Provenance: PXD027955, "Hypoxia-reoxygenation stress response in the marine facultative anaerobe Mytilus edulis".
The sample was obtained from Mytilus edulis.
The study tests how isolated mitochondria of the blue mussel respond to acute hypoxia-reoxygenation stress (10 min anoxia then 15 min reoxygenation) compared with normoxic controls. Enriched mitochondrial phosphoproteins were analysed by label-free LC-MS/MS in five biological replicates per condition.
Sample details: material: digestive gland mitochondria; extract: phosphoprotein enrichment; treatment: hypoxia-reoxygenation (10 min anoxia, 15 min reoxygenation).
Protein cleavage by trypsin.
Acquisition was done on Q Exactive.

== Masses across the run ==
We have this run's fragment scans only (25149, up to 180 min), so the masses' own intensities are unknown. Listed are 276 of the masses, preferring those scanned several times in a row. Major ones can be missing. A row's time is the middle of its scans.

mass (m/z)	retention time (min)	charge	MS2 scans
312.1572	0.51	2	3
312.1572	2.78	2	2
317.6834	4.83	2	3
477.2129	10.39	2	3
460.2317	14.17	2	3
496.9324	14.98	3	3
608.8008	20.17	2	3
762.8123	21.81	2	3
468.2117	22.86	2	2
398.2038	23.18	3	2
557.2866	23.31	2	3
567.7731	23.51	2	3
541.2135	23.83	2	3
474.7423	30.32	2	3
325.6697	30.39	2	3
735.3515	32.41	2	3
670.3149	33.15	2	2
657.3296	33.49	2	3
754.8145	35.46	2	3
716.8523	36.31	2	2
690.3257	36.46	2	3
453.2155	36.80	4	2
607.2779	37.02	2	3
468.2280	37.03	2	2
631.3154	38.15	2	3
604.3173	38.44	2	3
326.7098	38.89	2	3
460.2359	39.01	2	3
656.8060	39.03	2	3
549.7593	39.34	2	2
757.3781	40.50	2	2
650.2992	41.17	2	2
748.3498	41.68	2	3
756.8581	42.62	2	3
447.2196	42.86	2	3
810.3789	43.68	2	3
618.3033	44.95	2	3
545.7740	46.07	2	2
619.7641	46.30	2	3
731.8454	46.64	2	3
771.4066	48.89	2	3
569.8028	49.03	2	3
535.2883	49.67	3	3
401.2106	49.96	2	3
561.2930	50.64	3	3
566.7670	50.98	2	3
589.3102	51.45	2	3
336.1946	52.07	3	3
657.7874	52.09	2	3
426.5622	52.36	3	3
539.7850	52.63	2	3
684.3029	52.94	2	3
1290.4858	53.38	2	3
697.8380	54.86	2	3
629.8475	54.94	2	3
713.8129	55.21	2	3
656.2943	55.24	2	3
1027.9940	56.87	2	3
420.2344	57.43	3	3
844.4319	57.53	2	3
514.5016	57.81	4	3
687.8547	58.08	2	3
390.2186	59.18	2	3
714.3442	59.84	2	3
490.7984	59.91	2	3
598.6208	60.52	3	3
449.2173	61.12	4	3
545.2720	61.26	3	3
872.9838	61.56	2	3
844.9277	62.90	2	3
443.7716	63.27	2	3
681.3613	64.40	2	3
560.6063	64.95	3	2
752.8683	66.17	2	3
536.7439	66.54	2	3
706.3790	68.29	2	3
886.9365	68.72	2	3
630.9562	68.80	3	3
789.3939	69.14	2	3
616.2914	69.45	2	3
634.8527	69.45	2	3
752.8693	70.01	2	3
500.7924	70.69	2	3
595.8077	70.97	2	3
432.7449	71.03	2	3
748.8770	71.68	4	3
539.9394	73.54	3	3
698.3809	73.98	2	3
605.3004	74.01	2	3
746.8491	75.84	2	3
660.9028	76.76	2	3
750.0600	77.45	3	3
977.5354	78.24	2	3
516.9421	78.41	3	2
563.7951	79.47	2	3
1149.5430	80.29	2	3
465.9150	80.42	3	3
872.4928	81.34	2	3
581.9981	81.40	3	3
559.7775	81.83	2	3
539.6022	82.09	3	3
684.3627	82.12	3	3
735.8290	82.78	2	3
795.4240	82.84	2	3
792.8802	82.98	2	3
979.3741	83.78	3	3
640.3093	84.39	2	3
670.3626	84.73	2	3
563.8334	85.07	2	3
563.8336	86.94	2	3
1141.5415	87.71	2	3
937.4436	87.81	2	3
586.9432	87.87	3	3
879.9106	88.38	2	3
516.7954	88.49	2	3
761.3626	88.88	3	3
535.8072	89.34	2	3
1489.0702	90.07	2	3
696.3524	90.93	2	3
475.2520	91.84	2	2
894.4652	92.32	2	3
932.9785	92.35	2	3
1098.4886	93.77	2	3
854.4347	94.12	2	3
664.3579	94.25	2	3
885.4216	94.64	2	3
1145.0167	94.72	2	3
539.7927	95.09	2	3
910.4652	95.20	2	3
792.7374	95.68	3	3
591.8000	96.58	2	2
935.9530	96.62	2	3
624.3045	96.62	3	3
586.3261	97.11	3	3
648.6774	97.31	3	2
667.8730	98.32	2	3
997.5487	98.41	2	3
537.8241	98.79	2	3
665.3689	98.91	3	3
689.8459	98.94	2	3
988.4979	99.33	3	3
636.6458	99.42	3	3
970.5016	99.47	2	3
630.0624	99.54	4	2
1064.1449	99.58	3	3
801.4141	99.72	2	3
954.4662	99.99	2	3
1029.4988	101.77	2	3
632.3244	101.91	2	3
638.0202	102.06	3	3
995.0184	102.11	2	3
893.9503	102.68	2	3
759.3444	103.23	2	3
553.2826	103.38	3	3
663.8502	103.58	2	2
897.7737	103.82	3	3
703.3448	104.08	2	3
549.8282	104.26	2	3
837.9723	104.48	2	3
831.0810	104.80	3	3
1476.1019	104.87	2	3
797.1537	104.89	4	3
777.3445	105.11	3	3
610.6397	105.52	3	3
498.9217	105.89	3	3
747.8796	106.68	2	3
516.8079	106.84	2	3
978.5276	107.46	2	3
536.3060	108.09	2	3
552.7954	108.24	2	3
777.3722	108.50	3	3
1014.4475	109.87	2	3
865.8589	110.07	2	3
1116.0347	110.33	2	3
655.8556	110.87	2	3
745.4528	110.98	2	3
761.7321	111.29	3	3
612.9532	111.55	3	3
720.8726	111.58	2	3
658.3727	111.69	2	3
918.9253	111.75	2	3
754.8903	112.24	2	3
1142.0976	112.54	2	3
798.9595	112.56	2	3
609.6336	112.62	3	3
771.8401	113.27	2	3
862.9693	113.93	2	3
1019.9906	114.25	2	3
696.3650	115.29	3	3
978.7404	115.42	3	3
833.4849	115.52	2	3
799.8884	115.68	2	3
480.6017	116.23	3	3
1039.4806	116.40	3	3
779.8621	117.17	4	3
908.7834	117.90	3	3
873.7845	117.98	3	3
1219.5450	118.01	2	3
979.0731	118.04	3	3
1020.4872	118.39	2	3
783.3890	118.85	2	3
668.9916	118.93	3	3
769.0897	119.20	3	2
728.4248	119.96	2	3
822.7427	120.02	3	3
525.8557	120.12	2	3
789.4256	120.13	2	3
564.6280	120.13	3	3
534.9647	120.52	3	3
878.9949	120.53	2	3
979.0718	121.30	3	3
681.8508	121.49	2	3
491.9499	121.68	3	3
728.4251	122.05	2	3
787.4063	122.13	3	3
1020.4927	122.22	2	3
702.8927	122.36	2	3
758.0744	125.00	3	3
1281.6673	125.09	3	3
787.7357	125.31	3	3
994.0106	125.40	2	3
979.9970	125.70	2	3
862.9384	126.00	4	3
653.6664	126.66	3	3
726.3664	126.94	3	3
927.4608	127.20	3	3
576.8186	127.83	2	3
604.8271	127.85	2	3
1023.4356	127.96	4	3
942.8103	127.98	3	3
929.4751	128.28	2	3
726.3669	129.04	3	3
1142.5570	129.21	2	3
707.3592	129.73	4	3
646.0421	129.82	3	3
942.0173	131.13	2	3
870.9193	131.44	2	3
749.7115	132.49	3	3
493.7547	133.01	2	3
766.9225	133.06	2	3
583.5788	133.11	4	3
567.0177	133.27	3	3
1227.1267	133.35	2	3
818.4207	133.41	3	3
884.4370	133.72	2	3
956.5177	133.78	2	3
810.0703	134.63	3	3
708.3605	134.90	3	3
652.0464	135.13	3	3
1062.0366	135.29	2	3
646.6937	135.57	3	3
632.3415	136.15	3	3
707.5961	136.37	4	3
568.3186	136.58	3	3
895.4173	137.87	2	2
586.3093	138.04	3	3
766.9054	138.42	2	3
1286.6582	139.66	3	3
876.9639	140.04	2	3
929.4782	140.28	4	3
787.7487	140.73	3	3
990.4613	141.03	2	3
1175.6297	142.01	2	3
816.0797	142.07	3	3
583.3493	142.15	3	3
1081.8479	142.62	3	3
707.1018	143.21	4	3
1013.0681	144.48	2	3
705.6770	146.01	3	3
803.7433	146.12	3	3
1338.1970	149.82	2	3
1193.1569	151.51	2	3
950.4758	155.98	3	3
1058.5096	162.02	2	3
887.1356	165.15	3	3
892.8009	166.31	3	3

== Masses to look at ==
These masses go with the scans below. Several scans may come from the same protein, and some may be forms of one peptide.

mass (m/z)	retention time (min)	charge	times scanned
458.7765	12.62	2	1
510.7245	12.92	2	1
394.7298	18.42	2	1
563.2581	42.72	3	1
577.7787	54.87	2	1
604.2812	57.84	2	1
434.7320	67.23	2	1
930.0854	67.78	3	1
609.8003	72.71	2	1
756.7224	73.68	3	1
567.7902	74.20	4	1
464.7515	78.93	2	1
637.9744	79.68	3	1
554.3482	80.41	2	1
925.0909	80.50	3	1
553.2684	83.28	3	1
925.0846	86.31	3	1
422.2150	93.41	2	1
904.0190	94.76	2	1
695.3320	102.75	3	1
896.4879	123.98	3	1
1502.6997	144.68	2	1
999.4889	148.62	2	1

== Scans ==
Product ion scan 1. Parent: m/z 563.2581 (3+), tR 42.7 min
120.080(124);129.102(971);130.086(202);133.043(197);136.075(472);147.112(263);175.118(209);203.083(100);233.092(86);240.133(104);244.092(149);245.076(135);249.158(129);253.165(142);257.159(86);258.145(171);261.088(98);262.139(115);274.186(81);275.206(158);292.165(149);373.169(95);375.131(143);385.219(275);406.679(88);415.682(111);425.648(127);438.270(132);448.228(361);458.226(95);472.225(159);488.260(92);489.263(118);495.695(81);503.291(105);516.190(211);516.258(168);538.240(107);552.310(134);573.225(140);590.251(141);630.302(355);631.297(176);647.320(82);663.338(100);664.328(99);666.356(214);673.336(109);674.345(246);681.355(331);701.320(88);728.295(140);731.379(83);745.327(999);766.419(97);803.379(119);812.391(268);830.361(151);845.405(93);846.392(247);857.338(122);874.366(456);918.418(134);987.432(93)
Ranking:
#1 LRDMNDEMENYKK via the M+2 peak: firm, 99%
Protein: RDX (MEDL_36806, A0A8S3T3C9)
Assigned peaks: y1-H2O = 129.102, y1-NH3 = 130.086, imm Y = 136.075, y1 = 147.112, internal-EM-CO = 233.092, internal-EN = 244.092, internal-DE = 245.076, b2-NH3 = 253.165, internal-EM = 261.088, y2 = 275.206, internal-YK = 292.165, b6^2+ = 373.169, internal-MEN = 375.131, b3 = 385.219, y3 = 438.270, a4 = 488.260, b4 = 516.258, y4 = 552.310, b5 = 630.302, y5-H2O = 663.338, y5-NH3 = 664.328, y5 = 681.355, b6-NH3 = 728.295, b6 = 745.327, y6 = 812.391, b7-NH3 = 857.338, b7 = 874.366

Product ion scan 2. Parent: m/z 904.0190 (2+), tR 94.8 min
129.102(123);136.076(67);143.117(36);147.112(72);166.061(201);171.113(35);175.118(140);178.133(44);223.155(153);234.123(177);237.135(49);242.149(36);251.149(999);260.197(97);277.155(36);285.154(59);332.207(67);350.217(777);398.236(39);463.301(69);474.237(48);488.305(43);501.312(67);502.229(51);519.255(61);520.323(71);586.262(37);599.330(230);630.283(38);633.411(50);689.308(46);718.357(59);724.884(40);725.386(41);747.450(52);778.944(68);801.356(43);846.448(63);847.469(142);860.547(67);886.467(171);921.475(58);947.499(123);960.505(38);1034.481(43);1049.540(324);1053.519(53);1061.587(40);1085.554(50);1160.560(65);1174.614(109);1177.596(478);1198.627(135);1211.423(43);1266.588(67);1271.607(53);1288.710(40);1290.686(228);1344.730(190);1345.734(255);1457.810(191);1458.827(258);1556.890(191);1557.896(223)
Ranking:
#1 LHVLGLNITKDDEVLK: firm, 99%
Protein: E1.1.1.30 (MEDL_7977, A0A8S3QE46)
Assigned peaks: y1-H2O = 129.102, internal-LG-CO = 143.117, y1 = 147.112, internal-LG = 171.113, a2 = 223.155, internal-HV = 237.135, b2 = 251.149, y2 = 260.197, internal-GLN = 285.154, b3-H2O = 332.207, b3 = 350.217, internal-LGLN = 398.236, b4 = 463.301, y4 = 488.305, b5 = 520.323, b6 = 633.411, y6 = 718.357, b13^2+ = 724.884, b13^2+ iso1 = 725.386, b7 = 747.450, y14^2+ = 778.944, y7 = 846.448, y15^2+ = 847.469, y8 = 947.499, y10 = 1174.614, y12 = 1344.730, y12 iso1 = 1345.734, y13 = 1457.810, y14 = 1556.890, y14 iso1 = 1557.896

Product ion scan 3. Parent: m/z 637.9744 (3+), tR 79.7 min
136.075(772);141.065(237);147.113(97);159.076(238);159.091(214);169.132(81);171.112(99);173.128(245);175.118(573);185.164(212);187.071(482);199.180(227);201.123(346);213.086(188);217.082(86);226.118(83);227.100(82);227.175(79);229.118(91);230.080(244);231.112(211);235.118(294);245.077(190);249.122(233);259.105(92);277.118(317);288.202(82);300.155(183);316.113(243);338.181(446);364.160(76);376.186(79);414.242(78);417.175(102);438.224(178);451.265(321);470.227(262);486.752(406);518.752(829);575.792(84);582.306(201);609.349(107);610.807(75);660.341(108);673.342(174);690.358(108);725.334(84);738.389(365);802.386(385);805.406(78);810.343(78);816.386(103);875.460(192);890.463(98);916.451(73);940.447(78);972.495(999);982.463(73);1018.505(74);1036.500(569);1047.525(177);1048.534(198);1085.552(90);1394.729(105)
Ranking:
#1 ADEFEVALPHEIM(+15.99)THR via the M+1 peak: firm, 98%
Protein: Oxysterol-binding protein (MEDL_33886, A0A8S3SNY9)
Assigned peaks: a2 = 159.076, y1 = 175.118, b2 = 187.071, internal-EVA = 300.155, b3 = 316.113, internal-PHE = 364.160, internal-FEV = 376.186, y7-CH4SO^2+ = 438.224, y7^2+ = 470.227, y8-CH4SO^2+ = 486.752, y8^2+ = 518.752, y5-CH4SO = 609.349, y10^2+ = 610.807, y11^2+ = 660.341, y5 = 673.342, y6-CH4SO = 738.389, y6 = 802.386, y8-CH4SO = 972.495, y8 = 1036.500

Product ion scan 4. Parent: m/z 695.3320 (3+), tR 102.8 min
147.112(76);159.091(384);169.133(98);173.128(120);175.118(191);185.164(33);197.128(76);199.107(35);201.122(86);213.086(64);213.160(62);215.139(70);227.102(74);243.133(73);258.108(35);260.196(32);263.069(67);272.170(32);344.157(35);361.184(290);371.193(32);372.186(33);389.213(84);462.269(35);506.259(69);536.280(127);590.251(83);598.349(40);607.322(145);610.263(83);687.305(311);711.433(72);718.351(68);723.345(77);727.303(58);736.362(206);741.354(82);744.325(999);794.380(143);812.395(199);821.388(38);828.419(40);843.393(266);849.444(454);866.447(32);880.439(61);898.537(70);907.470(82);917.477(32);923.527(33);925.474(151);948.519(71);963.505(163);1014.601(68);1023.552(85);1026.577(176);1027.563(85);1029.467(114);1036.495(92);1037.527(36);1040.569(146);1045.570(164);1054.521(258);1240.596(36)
Ranking: none found

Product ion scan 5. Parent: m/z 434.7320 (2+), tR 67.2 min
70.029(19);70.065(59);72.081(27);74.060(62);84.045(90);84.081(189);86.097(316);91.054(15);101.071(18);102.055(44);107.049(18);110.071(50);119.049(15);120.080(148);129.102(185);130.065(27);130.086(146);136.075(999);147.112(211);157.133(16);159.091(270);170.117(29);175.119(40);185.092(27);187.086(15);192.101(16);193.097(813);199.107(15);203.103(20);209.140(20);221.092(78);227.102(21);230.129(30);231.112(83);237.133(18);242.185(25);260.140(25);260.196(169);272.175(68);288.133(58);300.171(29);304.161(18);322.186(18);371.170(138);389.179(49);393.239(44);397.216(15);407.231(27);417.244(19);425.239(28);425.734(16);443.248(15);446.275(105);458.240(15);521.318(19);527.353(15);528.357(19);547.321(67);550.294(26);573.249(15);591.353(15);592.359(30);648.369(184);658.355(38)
Ranking:
#1 GYTTWLK: firm, 98%
Protein: RDX (MEDL_36806, A0A8S3T3C9)
Assigned peaks: imm T = 74.060, imm K-NH3 = 84.081, imm L/I = 86.097, y1-H2O = 129.102, y1-NH3 = 130.086, imm Y = 136.075, y1 = 147.112, imm W = 159.091, internal-TT-H2O = 185.092, a2 = 193.097, internal-TT = 203.103, b2 = 221.092, y2-H2O = 242.185, internal-TW-CO = 260.140, y2 = 260.196, internal-WL-CO = 272.175, internal-TW = 288.133, internal-WL = 300.171, internal-TTW-H2O = 371.170, internal-TTW = 389.179, y6-H2O^2+ = 397.216, y3 = 446.275, y4 = 547.321, y5 = 648.369

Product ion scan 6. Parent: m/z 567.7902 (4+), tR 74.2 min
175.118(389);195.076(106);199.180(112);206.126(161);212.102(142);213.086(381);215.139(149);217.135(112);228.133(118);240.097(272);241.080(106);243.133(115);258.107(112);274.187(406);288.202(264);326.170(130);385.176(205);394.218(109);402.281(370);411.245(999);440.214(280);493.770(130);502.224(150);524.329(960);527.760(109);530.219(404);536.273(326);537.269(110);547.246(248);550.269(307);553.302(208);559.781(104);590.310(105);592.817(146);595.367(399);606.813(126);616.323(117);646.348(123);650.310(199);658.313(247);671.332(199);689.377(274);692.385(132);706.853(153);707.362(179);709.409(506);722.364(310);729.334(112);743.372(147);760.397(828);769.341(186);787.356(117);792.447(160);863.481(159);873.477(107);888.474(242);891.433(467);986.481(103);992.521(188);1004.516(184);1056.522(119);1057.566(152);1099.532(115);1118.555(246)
Ranking:
#1 DREEKEQALIEAM(+15.99)NAIHVR: firm, 99%
Protein: RDX (MEDL_36806, A0A8S3T3C9)
Assigned peaks: y1 = 175.118, y3^2+ = 206.126, internal-IE-CO = 215.139, internal-EQ-H2O = 240.097, internal-IE = 243.133, internal-EQ = 258.107, y2 = 274.187, b6-H2O^2+ = 385.176, y3-NH3 = 394.218, y3 = 411.245, a4 = 502.224, y4 = 524.329, b4 = 530.219, b9^2+ = 550.269, y5 = 595.367, b10^2+ = 606.813, b5 = 658.313, b11^2+ = 671.332, y6-NH3 = 692.385, b12^2+ = 706.853, y6 = 709.409, b6-H2O = 769.341, b6 = 787.356, y7-CH4SO = 792.447, y8-CH4SO = 863.481, y9-CH4SO = 992.521, y9 = 1056.522, b9 = 1099.532

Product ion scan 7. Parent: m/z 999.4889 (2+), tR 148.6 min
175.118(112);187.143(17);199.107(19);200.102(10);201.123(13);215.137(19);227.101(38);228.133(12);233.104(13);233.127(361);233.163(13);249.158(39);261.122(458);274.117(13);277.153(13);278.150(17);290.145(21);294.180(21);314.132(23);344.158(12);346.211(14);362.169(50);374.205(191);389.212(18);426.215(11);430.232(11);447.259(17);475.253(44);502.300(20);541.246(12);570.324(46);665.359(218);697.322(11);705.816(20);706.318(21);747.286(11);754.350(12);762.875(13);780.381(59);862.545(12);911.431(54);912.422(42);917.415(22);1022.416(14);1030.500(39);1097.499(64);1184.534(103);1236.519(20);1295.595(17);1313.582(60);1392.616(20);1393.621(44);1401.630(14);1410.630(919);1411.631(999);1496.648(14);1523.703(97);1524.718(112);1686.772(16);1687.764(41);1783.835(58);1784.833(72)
Ranking:
#1 LTPYLPESWMDYLVDR: firm, 99%
Protein: E1.1.1.30 (MEDL_7977, A0A8S3QE46)
Assigned peaks: y1 = 175.118, a2 = 187.143, internal-TP = 199.107, b2 = 215.137, internal-PE = 227.101, internal-PY-CO = 233.127, internal-YL-CO = 249.158, internal-PY = 261.122, internal-SW = 274.117, internal-YL = 277.153, y2 = 290.145, b3-H2O = 294.180, internal-PES = 314.132, internal-TPY-H2O = 344.158, internal-TPY = 362.169, internal-PYL = 374.205, y3 = 389.212, a4 = 447.259, b4 = 475.253, y4 = 502.300, b5-H2O = 570.324, y5 = 665.359, y11^2+ = 705.816, y11^2+ iso1 = 706.318, y6 = 780.381, y7 = 911.431, y8 = 1097.499, y9 = 1184.534, y10 = 1313.582, y11-H2O = 1392.616, y11-NH3 = 1393.621, y11 = 1410.630, y11 iso1 = 1411.631, b12 = 1496.648, y12 = 1523.703, y12 iso1 = 1524.718, y13 = 1686.772, y14 = 1783.835, y14 iso1 = 1784.833

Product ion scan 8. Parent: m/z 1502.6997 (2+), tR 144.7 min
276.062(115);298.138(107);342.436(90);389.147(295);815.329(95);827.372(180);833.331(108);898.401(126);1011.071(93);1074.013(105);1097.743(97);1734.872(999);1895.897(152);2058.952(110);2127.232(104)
Ranking:
#1 DC(+57.02)ILSDEIYC(+57.02)PPETSVLLASYAC(+57.02)QAK via the M+1 peak: tentative, 60%
#2 anything else: tentative, 40%
Protein: RDX (MEDL_36806, A0A8S3T3C9), if the peptide is right
Assigned peaks: b2 = 276.062, b3 = 389.147, b7-H2O = 815.329, y7 = 827.372, b7 = 833.331, y8 = 898.401, y16 = 1734.872

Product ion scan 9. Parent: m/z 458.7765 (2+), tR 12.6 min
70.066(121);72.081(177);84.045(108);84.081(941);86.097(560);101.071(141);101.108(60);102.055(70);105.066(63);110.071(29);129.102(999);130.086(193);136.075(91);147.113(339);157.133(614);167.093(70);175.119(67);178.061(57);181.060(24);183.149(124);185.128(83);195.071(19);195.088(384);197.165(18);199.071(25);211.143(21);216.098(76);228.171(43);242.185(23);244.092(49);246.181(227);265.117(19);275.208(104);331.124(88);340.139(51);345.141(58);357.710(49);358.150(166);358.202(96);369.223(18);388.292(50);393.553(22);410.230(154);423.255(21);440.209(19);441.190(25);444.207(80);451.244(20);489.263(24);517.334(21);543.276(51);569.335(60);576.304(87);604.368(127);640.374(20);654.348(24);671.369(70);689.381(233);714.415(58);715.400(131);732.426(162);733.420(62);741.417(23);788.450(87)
Ranking:
#1 KVLSQDVK: good, 95%
Protein: RDX (MEDL_36806, A0A8S3T3C9)
Assigned peaks: imm V = 72.081, imm Q-NH3 = 84.045, imm K-NH3 = 84.081, imm L/I = 86.097, imm Q = 101.071, a1 = 101.108, y1-H2O = 129.102, y1-NH3 = 130.086, y1 = 147.113, b2-NH3 = 211.143, b2 = 228.171, y2 = 246.181, internal-SQD = 331.124, internal-LSQD = 444.207, y4 = 489.263, y5 = 576.304, b6-NH3 = 654.348, b6 = 671.369, y6 = 689.381, y7 = 788.450
Likely also present: AIQSEIKK, charge 2, m/z 458.78; its peaks: b2 = 185.128, y2 = 275.208, y3 = 388.292, y4 = 517.334, y5 = 604.368, y6 = 732.426

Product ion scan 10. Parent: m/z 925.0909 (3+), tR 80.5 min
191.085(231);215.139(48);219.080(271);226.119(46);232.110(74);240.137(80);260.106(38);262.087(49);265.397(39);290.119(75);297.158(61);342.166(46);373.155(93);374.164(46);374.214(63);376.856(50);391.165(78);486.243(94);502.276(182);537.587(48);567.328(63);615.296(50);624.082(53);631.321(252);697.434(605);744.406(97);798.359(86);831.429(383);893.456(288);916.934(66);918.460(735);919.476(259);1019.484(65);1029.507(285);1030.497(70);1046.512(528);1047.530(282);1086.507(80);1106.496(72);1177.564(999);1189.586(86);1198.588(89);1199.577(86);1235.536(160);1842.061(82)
Ranking:
#1 SMATLEEKESEM(+15.99)NVMQSSLEQAQR via the M+1 peak: firm, 98%
Protein: RDX (MEDL_36806, A0A8S3T3C9)
Assigned peaks: a2 = 191.085, internal-TL = 215.139, b2 = 219.080, internal-MQ-CO = 232.110, internal-MQ = 260.106, internal-M(+15.99)N = 262.087, b3 = 290.119, b4-H2O = 373.155, y3 = 374.214, b4 = 391.165, b5-H2O = 486.243, y4 = 502.276, y5 = 631.321, y6 = 744.406, b14^2+ = 798.359, y7 = 831.429, y8 = 918.460, b9 = 1019.484, y9-NH3 = 1029.507, y9 = 1046.512, b10 = 1106.496, y10 = 1177.564, b11 = 1235.536

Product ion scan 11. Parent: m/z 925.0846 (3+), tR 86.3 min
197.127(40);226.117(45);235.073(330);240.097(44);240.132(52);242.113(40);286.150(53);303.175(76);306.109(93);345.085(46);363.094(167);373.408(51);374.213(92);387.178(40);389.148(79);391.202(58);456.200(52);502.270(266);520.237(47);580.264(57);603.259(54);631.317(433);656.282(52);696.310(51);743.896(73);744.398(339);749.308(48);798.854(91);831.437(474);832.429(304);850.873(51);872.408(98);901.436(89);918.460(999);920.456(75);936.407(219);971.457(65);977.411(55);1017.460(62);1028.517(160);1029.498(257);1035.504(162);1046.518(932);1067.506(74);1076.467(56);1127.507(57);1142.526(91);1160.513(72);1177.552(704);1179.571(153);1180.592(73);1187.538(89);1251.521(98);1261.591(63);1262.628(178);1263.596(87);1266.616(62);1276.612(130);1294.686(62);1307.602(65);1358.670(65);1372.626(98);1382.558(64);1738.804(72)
Ranking:
#1 SM(+15.99)ATLEEKESEMN(+0.98)VMQSSLEQAQR: good, 90%
#2 SM(+15.99)ATLEEKESEMNVMQSSLEQAQR via the M+1 peak: speculative, 5%
Either deamidation, or the instrument picked a heavier isotope.
Protein: RDX (MEDL_36806, A0A8S3T3C9)
Assigned peaks (first sequence): b2 = 235.073, b3-CH4SO = 242.113, y2-NH3 = 286.150, y2 = 303.175, b3 = 306.109, y3 = 374.213, b4-H2O = 389.148, y4 = 502.270, b5 = 520.237, y5 = 631.317, y6 = 744.398, b13^2+ = 749.308, b14^2+ = 798.854, y7 = 831.437, y8-NH3 = 901.436, y8 = 918.460, b9-CH4SO = 971.457, b9-H2O = 1017.460, y9-H2O = 1028.517, y9-NH3 = 1029.498, y9 = 1046.518, y19^2+ = 1127.507, y10-NH3 = 1160.513, y10 = 1177.552, b11-CH4SO = 1187.538, b11 = 1251.521, y22-NH3^2+ = 1261.591, y11 = 1276.612, b12 = 1382.558, y15 = 1738.804

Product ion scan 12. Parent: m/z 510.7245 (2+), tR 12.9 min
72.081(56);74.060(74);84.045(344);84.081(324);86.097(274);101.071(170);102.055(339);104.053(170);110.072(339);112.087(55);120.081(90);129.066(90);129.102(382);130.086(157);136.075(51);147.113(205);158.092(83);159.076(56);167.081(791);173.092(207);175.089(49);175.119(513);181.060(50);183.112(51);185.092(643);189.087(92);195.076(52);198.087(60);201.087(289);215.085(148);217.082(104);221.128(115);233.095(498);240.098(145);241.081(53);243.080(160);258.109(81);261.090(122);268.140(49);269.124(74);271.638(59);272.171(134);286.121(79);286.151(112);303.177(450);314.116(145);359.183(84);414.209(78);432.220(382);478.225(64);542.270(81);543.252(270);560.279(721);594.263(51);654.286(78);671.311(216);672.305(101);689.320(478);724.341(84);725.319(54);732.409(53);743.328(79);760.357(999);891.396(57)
Ranking:
#1 EMAEQEQR: firm, 99%
Protein: RDX (MEDL_36806, A0A8S3T3C9)
Assigned peaks: imm E-H2O = 84.045, imm Q = 101.071, a1 = 102.055, imm M = 104.053, imm R-NH3 = 112.087, y1-NH3 = 158.092, internal-AE-CO = 173.092, y1 = 175.119, internal-AE = 201.087, a2 = 233.095, internal-EQ-H2O = 240.098, b2-H2O = 243.080, internal-EQ = 258.109, b2 = 261.090, y4-H2O^2+ = 271.638, y2-NH3 = 286.151, y2 = 303.177, b3-H2O = 314.116, y3-H2O = 414.209, y3 = 432.220, y4-H2O = 542.270, y4-NH3 = 543.252, y4 = 560.279, y5-H2O = 671.311, y5 = 689.320, y6-NH3 = 743.328, y6 = 760.357, y7 = 891.396

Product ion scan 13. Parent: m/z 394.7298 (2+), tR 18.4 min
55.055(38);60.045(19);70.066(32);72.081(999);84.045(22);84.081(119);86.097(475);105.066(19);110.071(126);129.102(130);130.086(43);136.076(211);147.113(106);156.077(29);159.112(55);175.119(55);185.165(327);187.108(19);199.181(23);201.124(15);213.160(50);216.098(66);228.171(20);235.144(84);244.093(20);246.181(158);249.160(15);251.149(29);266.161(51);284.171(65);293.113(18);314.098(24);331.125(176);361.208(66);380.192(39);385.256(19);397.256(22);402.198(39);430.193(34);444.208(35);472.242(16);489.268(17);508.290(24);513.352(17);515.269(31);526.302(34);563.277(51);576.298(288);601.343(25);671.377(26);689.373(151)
Compared with scan 9, this peptide measures about 128.09 Da lighter. Recurring here: scan 9's y1, y2, y4 and y5.
Ranking:
#1 VLSQDVK: firm, 99%
Protein: RDX (MEDL_36806, A0A8S3T3C9)
Assigned peaks: imm S = 60.045, imm V = 72.081, imm Q-NH3 = 84.045, imm K-NH3 = 84.081, imm L/I = 86.097, y1-H2O = 129.102, y1-NH3 = 130.086, y1 = 147.113, a2 = 185.165, internal-LS = 201.124, b2 = 213.160, internal-SQ = 216.098, y2-H2O = 228.171, internal-QD = 244.093, y2 = 246.181, internal-SQD = 331.125, y3 = 361.208, internal-SQDV = 430.193, internal-LSQD = 444.208, y4-NH3 = 472.242, y4 = 489.268, y5 = 576.298, y6-H2O = 671.377

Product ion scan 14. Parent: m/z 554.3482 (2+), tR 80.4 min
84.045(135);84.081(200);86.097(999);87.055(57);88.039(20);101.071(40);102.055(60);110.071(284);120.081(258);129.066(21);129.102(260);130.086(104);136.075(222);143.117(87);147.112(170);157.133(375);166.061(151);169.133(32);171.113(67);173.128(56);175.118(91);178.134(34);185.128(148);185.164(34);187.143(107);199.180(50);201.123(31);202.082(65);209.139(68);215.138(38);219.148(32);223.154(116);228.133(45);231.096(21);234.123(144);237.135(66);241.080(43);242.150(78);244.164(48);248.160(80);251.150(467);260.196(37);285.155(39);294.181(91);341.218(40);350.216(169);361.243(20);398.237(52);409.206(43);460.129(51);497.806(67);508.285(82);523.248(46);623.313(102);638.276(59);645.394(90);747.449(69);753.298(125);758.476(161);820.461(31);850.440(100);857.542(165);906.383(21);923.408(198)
Relative to scan 2, this peptide measures about 699.34 Da lighter. Recurring here: scan 2's b2, b3, b7 and y1. Shifted by that mass, divided by the ion's charge: that scan's y8 to 248.160 (y2 here), y12 to 645.394 (y6 here), y13 to 758.476 (y7 here), y14 to 857.542 (y8 here), y15^2+ to 497.806 (y9^2+ here).
Ranking:
#1 LHVLGLNITK: firm, 99%
Protein: E1.1.1.30 (MEDL_7977, A0A8S3QE46)
Assigned peaks: imm K-NH3 = 84.081, imm L/I = 86.097, imm N = 87.055, imm H = 110.071, y1-H2O = 129.102, y1-NH3 = 130.086, internal-LG-CO = 143.117, y1 = 147.112, internal-LG = 171.113, internal-IT-CO = 187.143, internal-HV-CO = 209.139, internal-IT = 215.138, a2 = 223.154, internal-LN = 228.133, internal-HV = 237.135, y2 = 248.160, b2 = 251.150, internal-GLN = 285.155, internal-LNI = 341.218, b3 = 350.216, y3 = 361.243, internal-LGLN = 398.237, y9^2+ = 497.806, y6 = 645.394, b7 = 747.449, y7 = 758.476, y8 = 857.542

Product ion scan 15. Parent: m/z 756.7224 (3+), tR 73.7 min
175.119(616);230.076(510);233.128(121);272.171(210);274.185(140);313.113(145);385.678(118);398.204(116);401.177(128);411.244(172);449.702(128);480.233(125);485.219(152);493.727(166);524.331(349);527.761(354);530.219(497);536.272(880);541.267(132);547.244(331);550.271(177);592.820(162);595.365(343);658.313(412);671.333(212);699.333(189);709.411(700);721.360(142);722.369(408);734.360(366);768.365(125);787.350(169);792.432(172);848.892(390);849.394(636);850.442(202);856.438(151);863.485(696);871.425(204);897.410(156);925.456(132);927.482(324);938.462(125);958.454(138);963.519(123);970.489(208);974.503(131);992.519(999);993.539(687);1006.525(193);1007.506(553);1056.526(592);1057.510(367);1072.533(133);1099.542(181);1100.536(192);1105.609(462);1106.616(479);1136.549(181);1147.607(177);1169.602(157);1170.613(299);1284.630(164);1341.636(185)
The same neutral mass as scan 6, at another charge. The peaks in common include that scan's b11^2+, y1, y2, y3, y4, y5, y6 and y9.
Ranking:
#1 DREEKEQALIEAM(+15.99)NAIHVR: good, 90%
Protein: RDX (MEDL_36806, A0A8S3T3C9)
Assigned peaks: y1 = 175.119, y2 = 274.185, b3 = 401.177, y3 = 411.244, b7-NH3^2+ = 449.702, b8-NH3^2+ = 485.219, b8^2+ = 493.727, y4 = 524.331, b4 = 530.219, b9-H2O^2+ = 541.267, b9^2+ = 550.271, y5 = 595.365, b5 = 658.313, b11^2+ = 671.333, y6 = 709.411, b6 = 787.350, y7 = 856.438, y8-CH4SO = 863.485, b7-H2O = 897.410, y8 = 927.482, y9-CH4SO = 992.519, y9 = 1056.526, b9 = 1099.542, b9 iso1 = 1100.536, y10-CH4SO = 1105.609, y10-CH4SO iso1 = 1106.616, y10 = 1169.602

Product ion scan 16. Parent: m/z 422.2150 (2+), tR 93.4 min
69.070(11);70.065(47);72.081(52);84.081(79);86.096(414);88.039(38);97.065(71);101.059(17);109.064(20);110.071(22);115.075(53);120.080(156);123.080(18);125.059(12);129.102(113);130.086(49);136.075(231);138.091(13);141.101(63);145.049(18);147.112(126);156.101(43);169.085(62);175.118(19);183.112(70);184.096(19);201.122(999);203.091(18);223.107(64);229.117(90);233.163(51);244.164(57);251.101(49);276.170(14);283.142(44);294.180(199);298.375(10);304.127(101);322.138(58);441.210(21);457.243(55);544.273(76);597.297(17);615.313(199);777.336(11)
Ranking:
#1 DLASYFK: firm, 99%
Protein: ACAP (MEDL_66527, A0A8S3VE95)
Assigned peaks: imm K-NH3 = 84.081, imm L/I = 86.096, a1 = 88.039, imm F = 120.080, y1-H2O = 129.102, y1-NH3 = 130.086, imm Y = 136.075, y1 = 147.112, a2 = 201.122, internal-SY-CO = 223.107, b2 = 229.117, internal-SY = 251.101, y2-H2O = 276.170, y2 = 294.180, internal-ASY-H2O = 304.127, internal-ASY = 322.138, y3 = 457.243, y4 = 544.273, y5-H2O = 597.297, y5 = 615.313

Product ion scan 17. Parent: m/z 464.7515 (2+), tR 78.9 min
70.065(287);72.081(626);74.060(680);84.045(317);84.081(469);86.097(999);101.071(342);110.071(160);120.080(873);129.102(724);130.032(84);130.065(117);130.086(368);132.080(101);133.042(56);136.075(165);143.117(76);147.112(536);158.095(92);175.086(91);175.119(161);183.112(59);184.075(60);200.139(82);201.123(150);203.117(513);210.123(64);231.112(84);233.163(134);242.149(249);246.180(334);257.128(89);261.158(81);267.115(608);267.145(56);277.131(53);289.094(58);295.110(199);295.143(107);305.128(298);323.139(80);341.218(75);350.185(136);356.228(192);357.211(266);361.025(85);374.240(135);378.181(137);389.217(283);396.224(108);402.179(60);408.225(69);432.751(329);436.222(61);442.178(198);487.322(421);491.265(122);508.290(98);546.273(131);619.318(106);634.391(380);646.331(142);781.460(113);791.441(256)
Ranking:
#1 M(+15.99)FFLQVK: firm, 99%
Protein: RDX (MEDL_36806, A0A8S3T3C9)
Assigned peaks: imm V = 72.081, imm Q-NH3 = 84.045, imm K-NH3 = 84.081, imm L/I = 86.097, imm Q = 101.071, imm F = 120.080, y1-H2O = 129.102, y1-NH3 = 130.086, y1 = 147.112, b2-CH4SO = 231.112, internal-FL-CO = 233.163, internal-LQ = 242.149, y2 = 246.180, internal-FL = 261.158, a2 = 267.115, b2 = 295.110, internal-FF = 295.143, internal-LQV = 341.218, y3-H2O = 356.228, y3-NH3 = 357.211, y3 = 374.240, b3-CH4SO = 378.181, internal-FLQ = 389.217, internal-FFL = 408.225, prec-CH4SO^2+ = 432.751, b3 = 442.178, y4 = 487.322, b4-CH4SO = 491.265, b5-CH4SO = 619.318, y5 = 634.391, y6 = 781.460

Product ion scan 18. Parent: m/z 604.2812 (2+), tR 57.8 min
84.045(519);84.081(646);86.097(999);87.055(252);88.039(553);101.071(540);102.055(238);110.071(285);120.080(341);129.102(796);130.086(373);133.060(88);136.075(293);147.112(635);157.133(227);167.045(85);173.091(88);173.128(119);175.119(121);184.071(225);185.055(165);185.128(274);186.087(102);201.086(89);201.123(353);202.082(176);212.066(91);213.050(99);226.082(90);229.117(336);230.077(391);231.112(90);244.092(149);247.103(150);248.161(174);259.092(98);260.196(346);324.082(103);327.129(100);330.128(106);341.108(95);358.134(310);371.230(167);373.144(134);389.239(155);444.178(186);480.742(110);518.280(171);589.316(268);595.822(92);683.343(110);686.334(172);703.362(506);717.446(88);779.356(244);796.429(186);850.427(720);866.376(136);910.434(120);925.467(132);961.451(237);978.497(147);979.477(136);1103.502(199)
Ranking:
#1 NDQFNAEELK: firm, 99%
Protein: Tumor necrosis factor alpha-induced protein 8-like protein (MEDL_10306, A0A8S3QJA0)
Assigned peaks: imm E-H2O = 84.045, imm K-NH3 = 84.081, imm L/I = 86.097, a1 = 87.055, imm D = 88.039, imm Q = 101.071, imm E = 102.055, imm F = 120.080, y1-H2O = 129.102, y1-NH3 = 130.086, y1 = 147.112, internal-AE-CO = 173.091, internal-NA = 186.087, internal-AE = 201.086, a2 = 202.082, b2-H2O = 212.066, b2-NH3 = 213.050, b2 = 230.077, internal-DQ = 244.092, internal-EE = 259.092, y2 = 260.196, internal-AEE = 330.128, b3-NH3 = 341.108, b3 = 358.134, y3-H2O = 371.230, y3 = 389.239, y8-H2O^2+ = 480.742, y4 = 518.280, y5 = 589.316, y6-NH3 = 686.334, y6 = 703.362, y7 = 850.427, y8-NH3 = 961.451

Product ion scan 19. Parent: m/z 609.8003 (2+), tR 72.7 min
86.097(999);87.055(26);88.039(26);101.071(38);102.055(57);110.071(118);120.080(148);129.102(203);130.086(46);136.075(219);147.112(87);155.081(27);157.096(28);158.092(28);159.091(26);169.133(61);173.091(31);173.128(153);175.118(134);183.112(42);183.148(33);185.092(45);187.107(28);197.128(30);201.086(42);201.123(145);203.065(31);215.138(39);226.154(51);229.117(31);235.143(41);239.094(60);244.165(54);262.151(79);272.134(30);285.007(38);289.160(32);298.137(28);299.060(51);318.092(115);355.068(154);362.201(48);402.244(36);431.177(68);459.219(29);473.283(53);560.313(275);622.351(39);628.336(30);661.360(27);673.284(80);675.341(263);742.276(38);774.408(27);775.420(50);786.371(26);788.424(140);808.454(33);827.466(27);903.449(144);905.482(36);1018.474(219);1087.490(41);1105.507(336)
Ranking:
#1 ISDDLDSALNR: firm, 99%
Protein: ACAP (MEDL_66527, A0A8S3VE95)
Assigned peaks: imm L/I = 86.097, imm N = 87.055, imm D = 88.039, y1-NH3 = 158.092, a2 = 173.128, y1 = 175.118, b2-H2O = 183.112, b2 = 201.123, internal-SD = 203.065, internal-DL = 229.117, y2-NH3 = 272.134, y2 = 289.160, b3-H2O = 298.137, internal-SDD = 318.092, y3 = 402.244, b4 = 431.177, y4 = 473.283, y5 = 560.313, y6 = 675.341, y7 = 788.424, y8 = 903.449, y9 = 1018.474, y10-H2O = 1087.490, y10 = 1105.507

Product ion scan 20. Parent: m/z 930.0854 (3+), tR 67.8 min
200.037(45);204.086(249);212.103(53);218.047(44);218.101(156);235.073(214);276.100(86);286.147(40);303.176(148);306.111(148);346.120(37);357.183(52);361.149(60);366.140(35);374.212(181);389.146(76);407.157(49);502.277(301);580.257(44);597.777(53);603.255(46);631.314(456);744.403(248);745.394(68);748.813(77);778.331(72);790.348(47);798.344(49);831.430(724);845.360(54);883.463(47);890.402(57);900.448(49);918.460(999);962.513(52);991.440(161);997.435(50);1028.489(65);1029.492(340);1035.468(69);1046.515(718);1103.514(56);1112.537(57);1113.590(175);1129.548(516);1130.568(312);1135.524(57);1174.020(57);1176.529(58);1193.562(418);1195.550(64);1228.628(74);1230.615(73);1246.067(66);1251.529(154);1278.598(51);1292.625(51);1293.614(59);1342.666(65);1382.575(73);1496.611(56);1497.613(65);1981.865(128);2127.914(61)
Compared with scan 11, this peptide measures about 15.00 Da heavier. The peaks in common include scan 11's y2, y3, y4, y5, y6, y7, y8 and y9.
Ranking:
#1 SM(+15.99)ATLEEKESEMNVM(+15.99)QSSLEQAQR: firm, 99%
Protein: RDX (MEDL_36806, A0A8S3T3C9)
Assigned peaks: b2 = 235.073, internal-M(+15.99)Q = 276.100, y2-NH3 = 286.147, y2 = 303.176, b3 = 306.111, y3-NH3 = 357.183, y3 = 374.212, b4-H2O = 389.146, b4 = 407.157, y4 = 502.277, y5 = 631.314, y6 = 744.403, b13^2+ = 748.813, b7 = 778.331, b14^2+ = 798.344, y7 = 831.430, y8-H2O = 900.448, y8 = 918.460, y17-NH3^2+ = 997.435, y9-NH3 = 1029.492, b9 = 1035.468, y9 = 1046.515, y10-CH4SO = 1129.548, y10-NH3 = 1176.529, y10 = 1193.562, y11-CH4SO = 1228.628, b11 = 1251.529, y11 = 1292.625, y12-CH4SO = 1342.666, b12 = 1382.575, b13 = 1496.611, b13 iso1 = 1497.613

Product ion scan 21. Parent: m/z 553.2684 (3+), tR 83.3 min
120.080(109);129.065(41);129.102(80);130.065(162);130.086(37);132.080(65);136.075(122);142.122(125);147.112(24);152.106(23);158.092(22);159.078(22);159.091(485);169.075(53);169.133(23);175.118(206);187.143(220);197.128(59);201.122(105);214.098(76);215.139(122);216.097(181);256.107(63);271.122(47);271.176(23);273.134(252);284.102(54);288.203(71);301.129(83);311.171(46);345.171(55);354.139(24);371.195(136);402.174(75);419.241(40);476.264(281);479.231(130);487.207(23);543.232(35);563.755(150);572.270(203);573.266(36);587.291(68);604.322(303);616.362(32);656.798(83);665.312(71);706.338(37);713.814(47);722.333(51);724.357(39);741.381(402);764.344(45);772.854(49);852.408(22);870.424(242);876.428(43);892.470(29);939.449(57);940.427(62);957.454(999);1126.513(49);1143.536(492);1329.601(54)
Ranking:
#1 ITNWWSEHQGMLR: firm, 99%
Protein: RDX (MEDL_36806, A0A8S3T3C9)
Assigned peaks: y1-NH3 = 158.092, imm W = 159.091, y1 = 175.118, a2 = 187.143, b2-H2O = 197.128, b2 = 215.139, internal-TN = 216.097, y2-NH3 = 271.176, internal-NW-CO = 273.134, y2 = 288.203, internal-NW = 301.129, b3-H2O = 311.171, internal-SEH = 354.139, y6^2+ = 371.195, internal-TNW = 402.174, y3 = 419.241, y4 = 476.264, y8^2+ = 479.231, internal-NWW = 487.207, y9-NH3^2+ = 563.755, y9^2+ = 572.270, y5-NH3 = 587.291, y5 = 604.322, y10-NH3^2+ = 656.798, y10^2+ = 665.312, y11-NH3^2+ = 713.814, y11^2+ = 722.333, y6-NH3 = 724.357, y6 = 741.381, y12-NH3^2+ = 764.344, y12^2+ = 772.854, y7-H2O = 852.408, y7 = 870.424, y8-H2O = 939.449, y8-NH3 = 940.427, y8 = 957.454, y9-NH3 = 1126.513, y9 = 1143.536, y10 = 1329.601

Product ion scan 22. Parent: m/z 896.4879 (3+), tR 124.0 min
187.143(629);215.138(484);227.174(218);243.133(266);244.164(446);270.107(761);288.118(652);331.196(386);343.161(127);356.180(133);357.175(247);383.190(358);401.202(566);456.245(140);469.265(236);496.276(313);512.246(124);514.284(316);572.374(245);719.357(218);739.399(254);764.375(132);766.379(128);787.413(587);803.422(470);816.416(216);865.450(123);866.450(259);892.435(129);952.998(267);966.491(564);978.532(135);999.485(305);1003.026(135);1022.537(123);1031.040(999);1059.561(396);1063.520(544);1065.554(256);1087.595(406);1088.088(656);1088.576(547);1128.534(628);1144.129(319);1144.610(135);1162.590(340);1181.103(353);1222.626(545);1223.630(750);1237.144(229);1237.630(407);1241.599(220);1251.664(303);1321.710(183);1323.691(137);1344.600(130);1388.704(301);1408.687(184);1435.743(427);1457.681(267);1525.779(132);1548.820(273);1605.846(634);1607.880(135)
Ranking:
#1 GTELLLGVDALGLNVYEKDDKLSPK: firm, 99%
Protein: RDX (MEDL_36806, A0A8S3T3C9)
Assigned peaks: internal-EL-CO = 215.138, internal-LL = 227.174, internal-EL = 243.133, y2 = 244.164, b3-H2O = 270.107, b3 = 288.118, y3 = 331.196, internal-GVDA = 343.161, internal-DALG = 357.175, b4-H2O = 383.190, b4 = 401.202, b5-H2O = 496.276, b5 = 514.284, y5 = 572.374, y14^2+ = 803.422, y17^2+ = 952.998, y19-NH3^2+ = 1022.537, y19^2+ = 1031.040, y9 = 1059.561, y20^2+ = 1087.595, y20^2+ iso1 = 1088.088, y21^2+ = 1144.129, y10 = 1222.626, y10 iso1 = 1223.630, y11 = 1321.710, y12 = 1435.743, y13 = 1548.820, y14 = 1605.846

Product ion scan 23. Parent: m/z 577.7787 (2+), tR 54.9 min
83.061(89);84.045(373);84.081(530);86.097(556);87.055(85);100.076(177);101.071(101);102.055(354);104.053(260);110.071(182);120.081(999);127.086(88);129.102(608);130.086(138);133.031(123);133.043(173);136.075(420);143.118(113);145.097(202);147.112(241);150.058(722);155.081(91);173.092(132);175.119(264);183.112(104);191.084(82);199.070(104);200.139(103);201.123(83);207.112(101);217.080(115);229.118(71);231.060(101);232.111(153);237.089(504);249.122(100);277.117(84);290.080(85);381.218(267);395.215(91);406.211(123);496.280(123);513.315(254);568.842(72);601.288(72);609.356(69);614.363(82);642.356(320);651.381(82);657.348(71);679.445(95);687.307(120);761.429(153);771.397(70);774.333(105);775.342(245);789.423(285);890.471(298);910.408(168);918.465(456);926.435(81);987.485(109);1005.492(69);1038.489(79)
Ranking:
#1 KRIDEFESM: firm, 99%
Protein: RDX (MEDL_36806, A0A8S3T3C9)
Assigned peaks: imm E-H2O = 84.045, imm K-NH3 = 84.081, imm L/I = 86.097, imm E = 102.055, imm M = 104.053, imm F = 120.081, y1 = 150.058, y2 = 237.089, b6^2+ = 395.215, b4 = 513.315, a5 = 614.363, b5 = 642.356, a6 = 761.429, b6 = 789.423, a7 = 890.471, b7 = 918.465, b8-H2O = 987.485, b8 = 1005.492

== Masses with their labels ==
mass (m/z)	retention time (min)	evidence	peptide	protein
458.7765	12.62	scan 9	KVLSQDVK	RDX (A0A8S3T3C9)
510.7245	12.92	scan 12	EMAEQEQR	RDX (A0A8S3T3C9)
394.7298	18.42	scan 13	VLSQDVK	RDX (A0A8S3T3C9)
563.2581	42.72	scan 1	LRDMNDEMENYKK via the M+2 peak	RDX (A0A8S3T3C9)
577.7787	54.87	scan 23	KRIDEFESM	RDX (A0A8S3T3C9)
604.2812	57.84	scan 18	NDQFNAEELK	Tumor necrosis factor alpha-induced protein 8-like protein (A0A8S3QJA0)
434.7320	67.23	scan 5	GYTTWLK	RDX (A0A8S3T3C9)
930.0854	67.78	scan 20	SM(+15.99)ATLEEKESEMNVM(+15.99)QSSLEQAQR	RDX (A0A8S3T3C9)
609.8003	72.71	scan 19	ISDDLDSALNR	ACAP (A0A8S3VE95)
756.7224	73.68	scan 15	DREEKEQALIEAM(+15.99)NAIHVR	RDX (A0A8S3T3C9)
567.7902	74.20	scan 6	DREEKEQALIEAM(+15.99)NAIHVR	RDX (A0A8S3T3C9)
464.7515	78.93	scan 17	M(+15.99)FFLQVK	RDX (A0A8S3T3C9)
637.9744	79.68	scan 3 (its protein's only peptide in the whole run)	ADEFEVALPHEIM(+15.99)THR via the M+1 peak	Oxysterol-binding protein (A0A8S3SNY9) (rests on one peptide)
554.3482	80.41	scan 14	LHVLGLNITK	E1.1.1.30 (A0A8S3QE46)
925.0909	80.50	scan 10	SMATLEEKESEM(+15.99)NVMQSSLEQAQR via the M+1 peak	RDX (A0A8S3T3C9)
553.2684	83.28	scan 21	ITNWWSEHQGMLR	RDX (A0A8S3T3C9)
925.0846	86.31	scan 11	SM(+15.99)ATLEEKESEMN(+0.98)VMQSSLEQAQR	RDX (A0A8S3T3C9)
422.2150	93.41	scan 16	DLASYFK	ACAP (A0A8S3VE95)
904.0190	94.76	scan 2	LHVLGLNITKDDEVLK	E1.1.1.30 (A0A8S3QE46)
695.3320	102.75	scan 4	unlabelled	-
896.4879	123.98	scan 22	GTELLLGVDALGLNVYEKDDKLSPK	RDX (A0A8S3T3C9)
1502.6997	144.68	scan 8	DC(+57.02)ILSDEIYC(+57.02)PPETSVLLASYAC(+57.02)QAK via the M+1 peak (uncertain)	RDX (A0A8S3T3C9), if the peptide is right
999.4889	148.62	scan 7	LTPYLPESWMDYLVDR	E1.1.1.30 (A0A8S3QE46)

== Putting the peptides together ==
- Scans 1, 5, 6, 9, 10, 11, 12, 13, 15, 17, 20, 21, 22 and 23: 11 peptides of RDX (MEDL_36806, A0A8S3T3C9). These scans cover residues 54-60, 64-71, 101-107, 172-184, 213-237, 357-377, 424-466 and 597-605 of its 605 residues. Scan 8 may belong here too.
- Scans 2, 7 and 14: 3 peptides of E1.1.1.30 (MEDL_7977, A0A8S3QE46). These scans cover residues 65-80 and 295-310 of its 317 residues.
- Scans 16 and 19: 2 peptides of ACAP (MEDL_66527, A0A8S3VE95). These scans cover residues 55-61 and 126-136 of its 236 residues.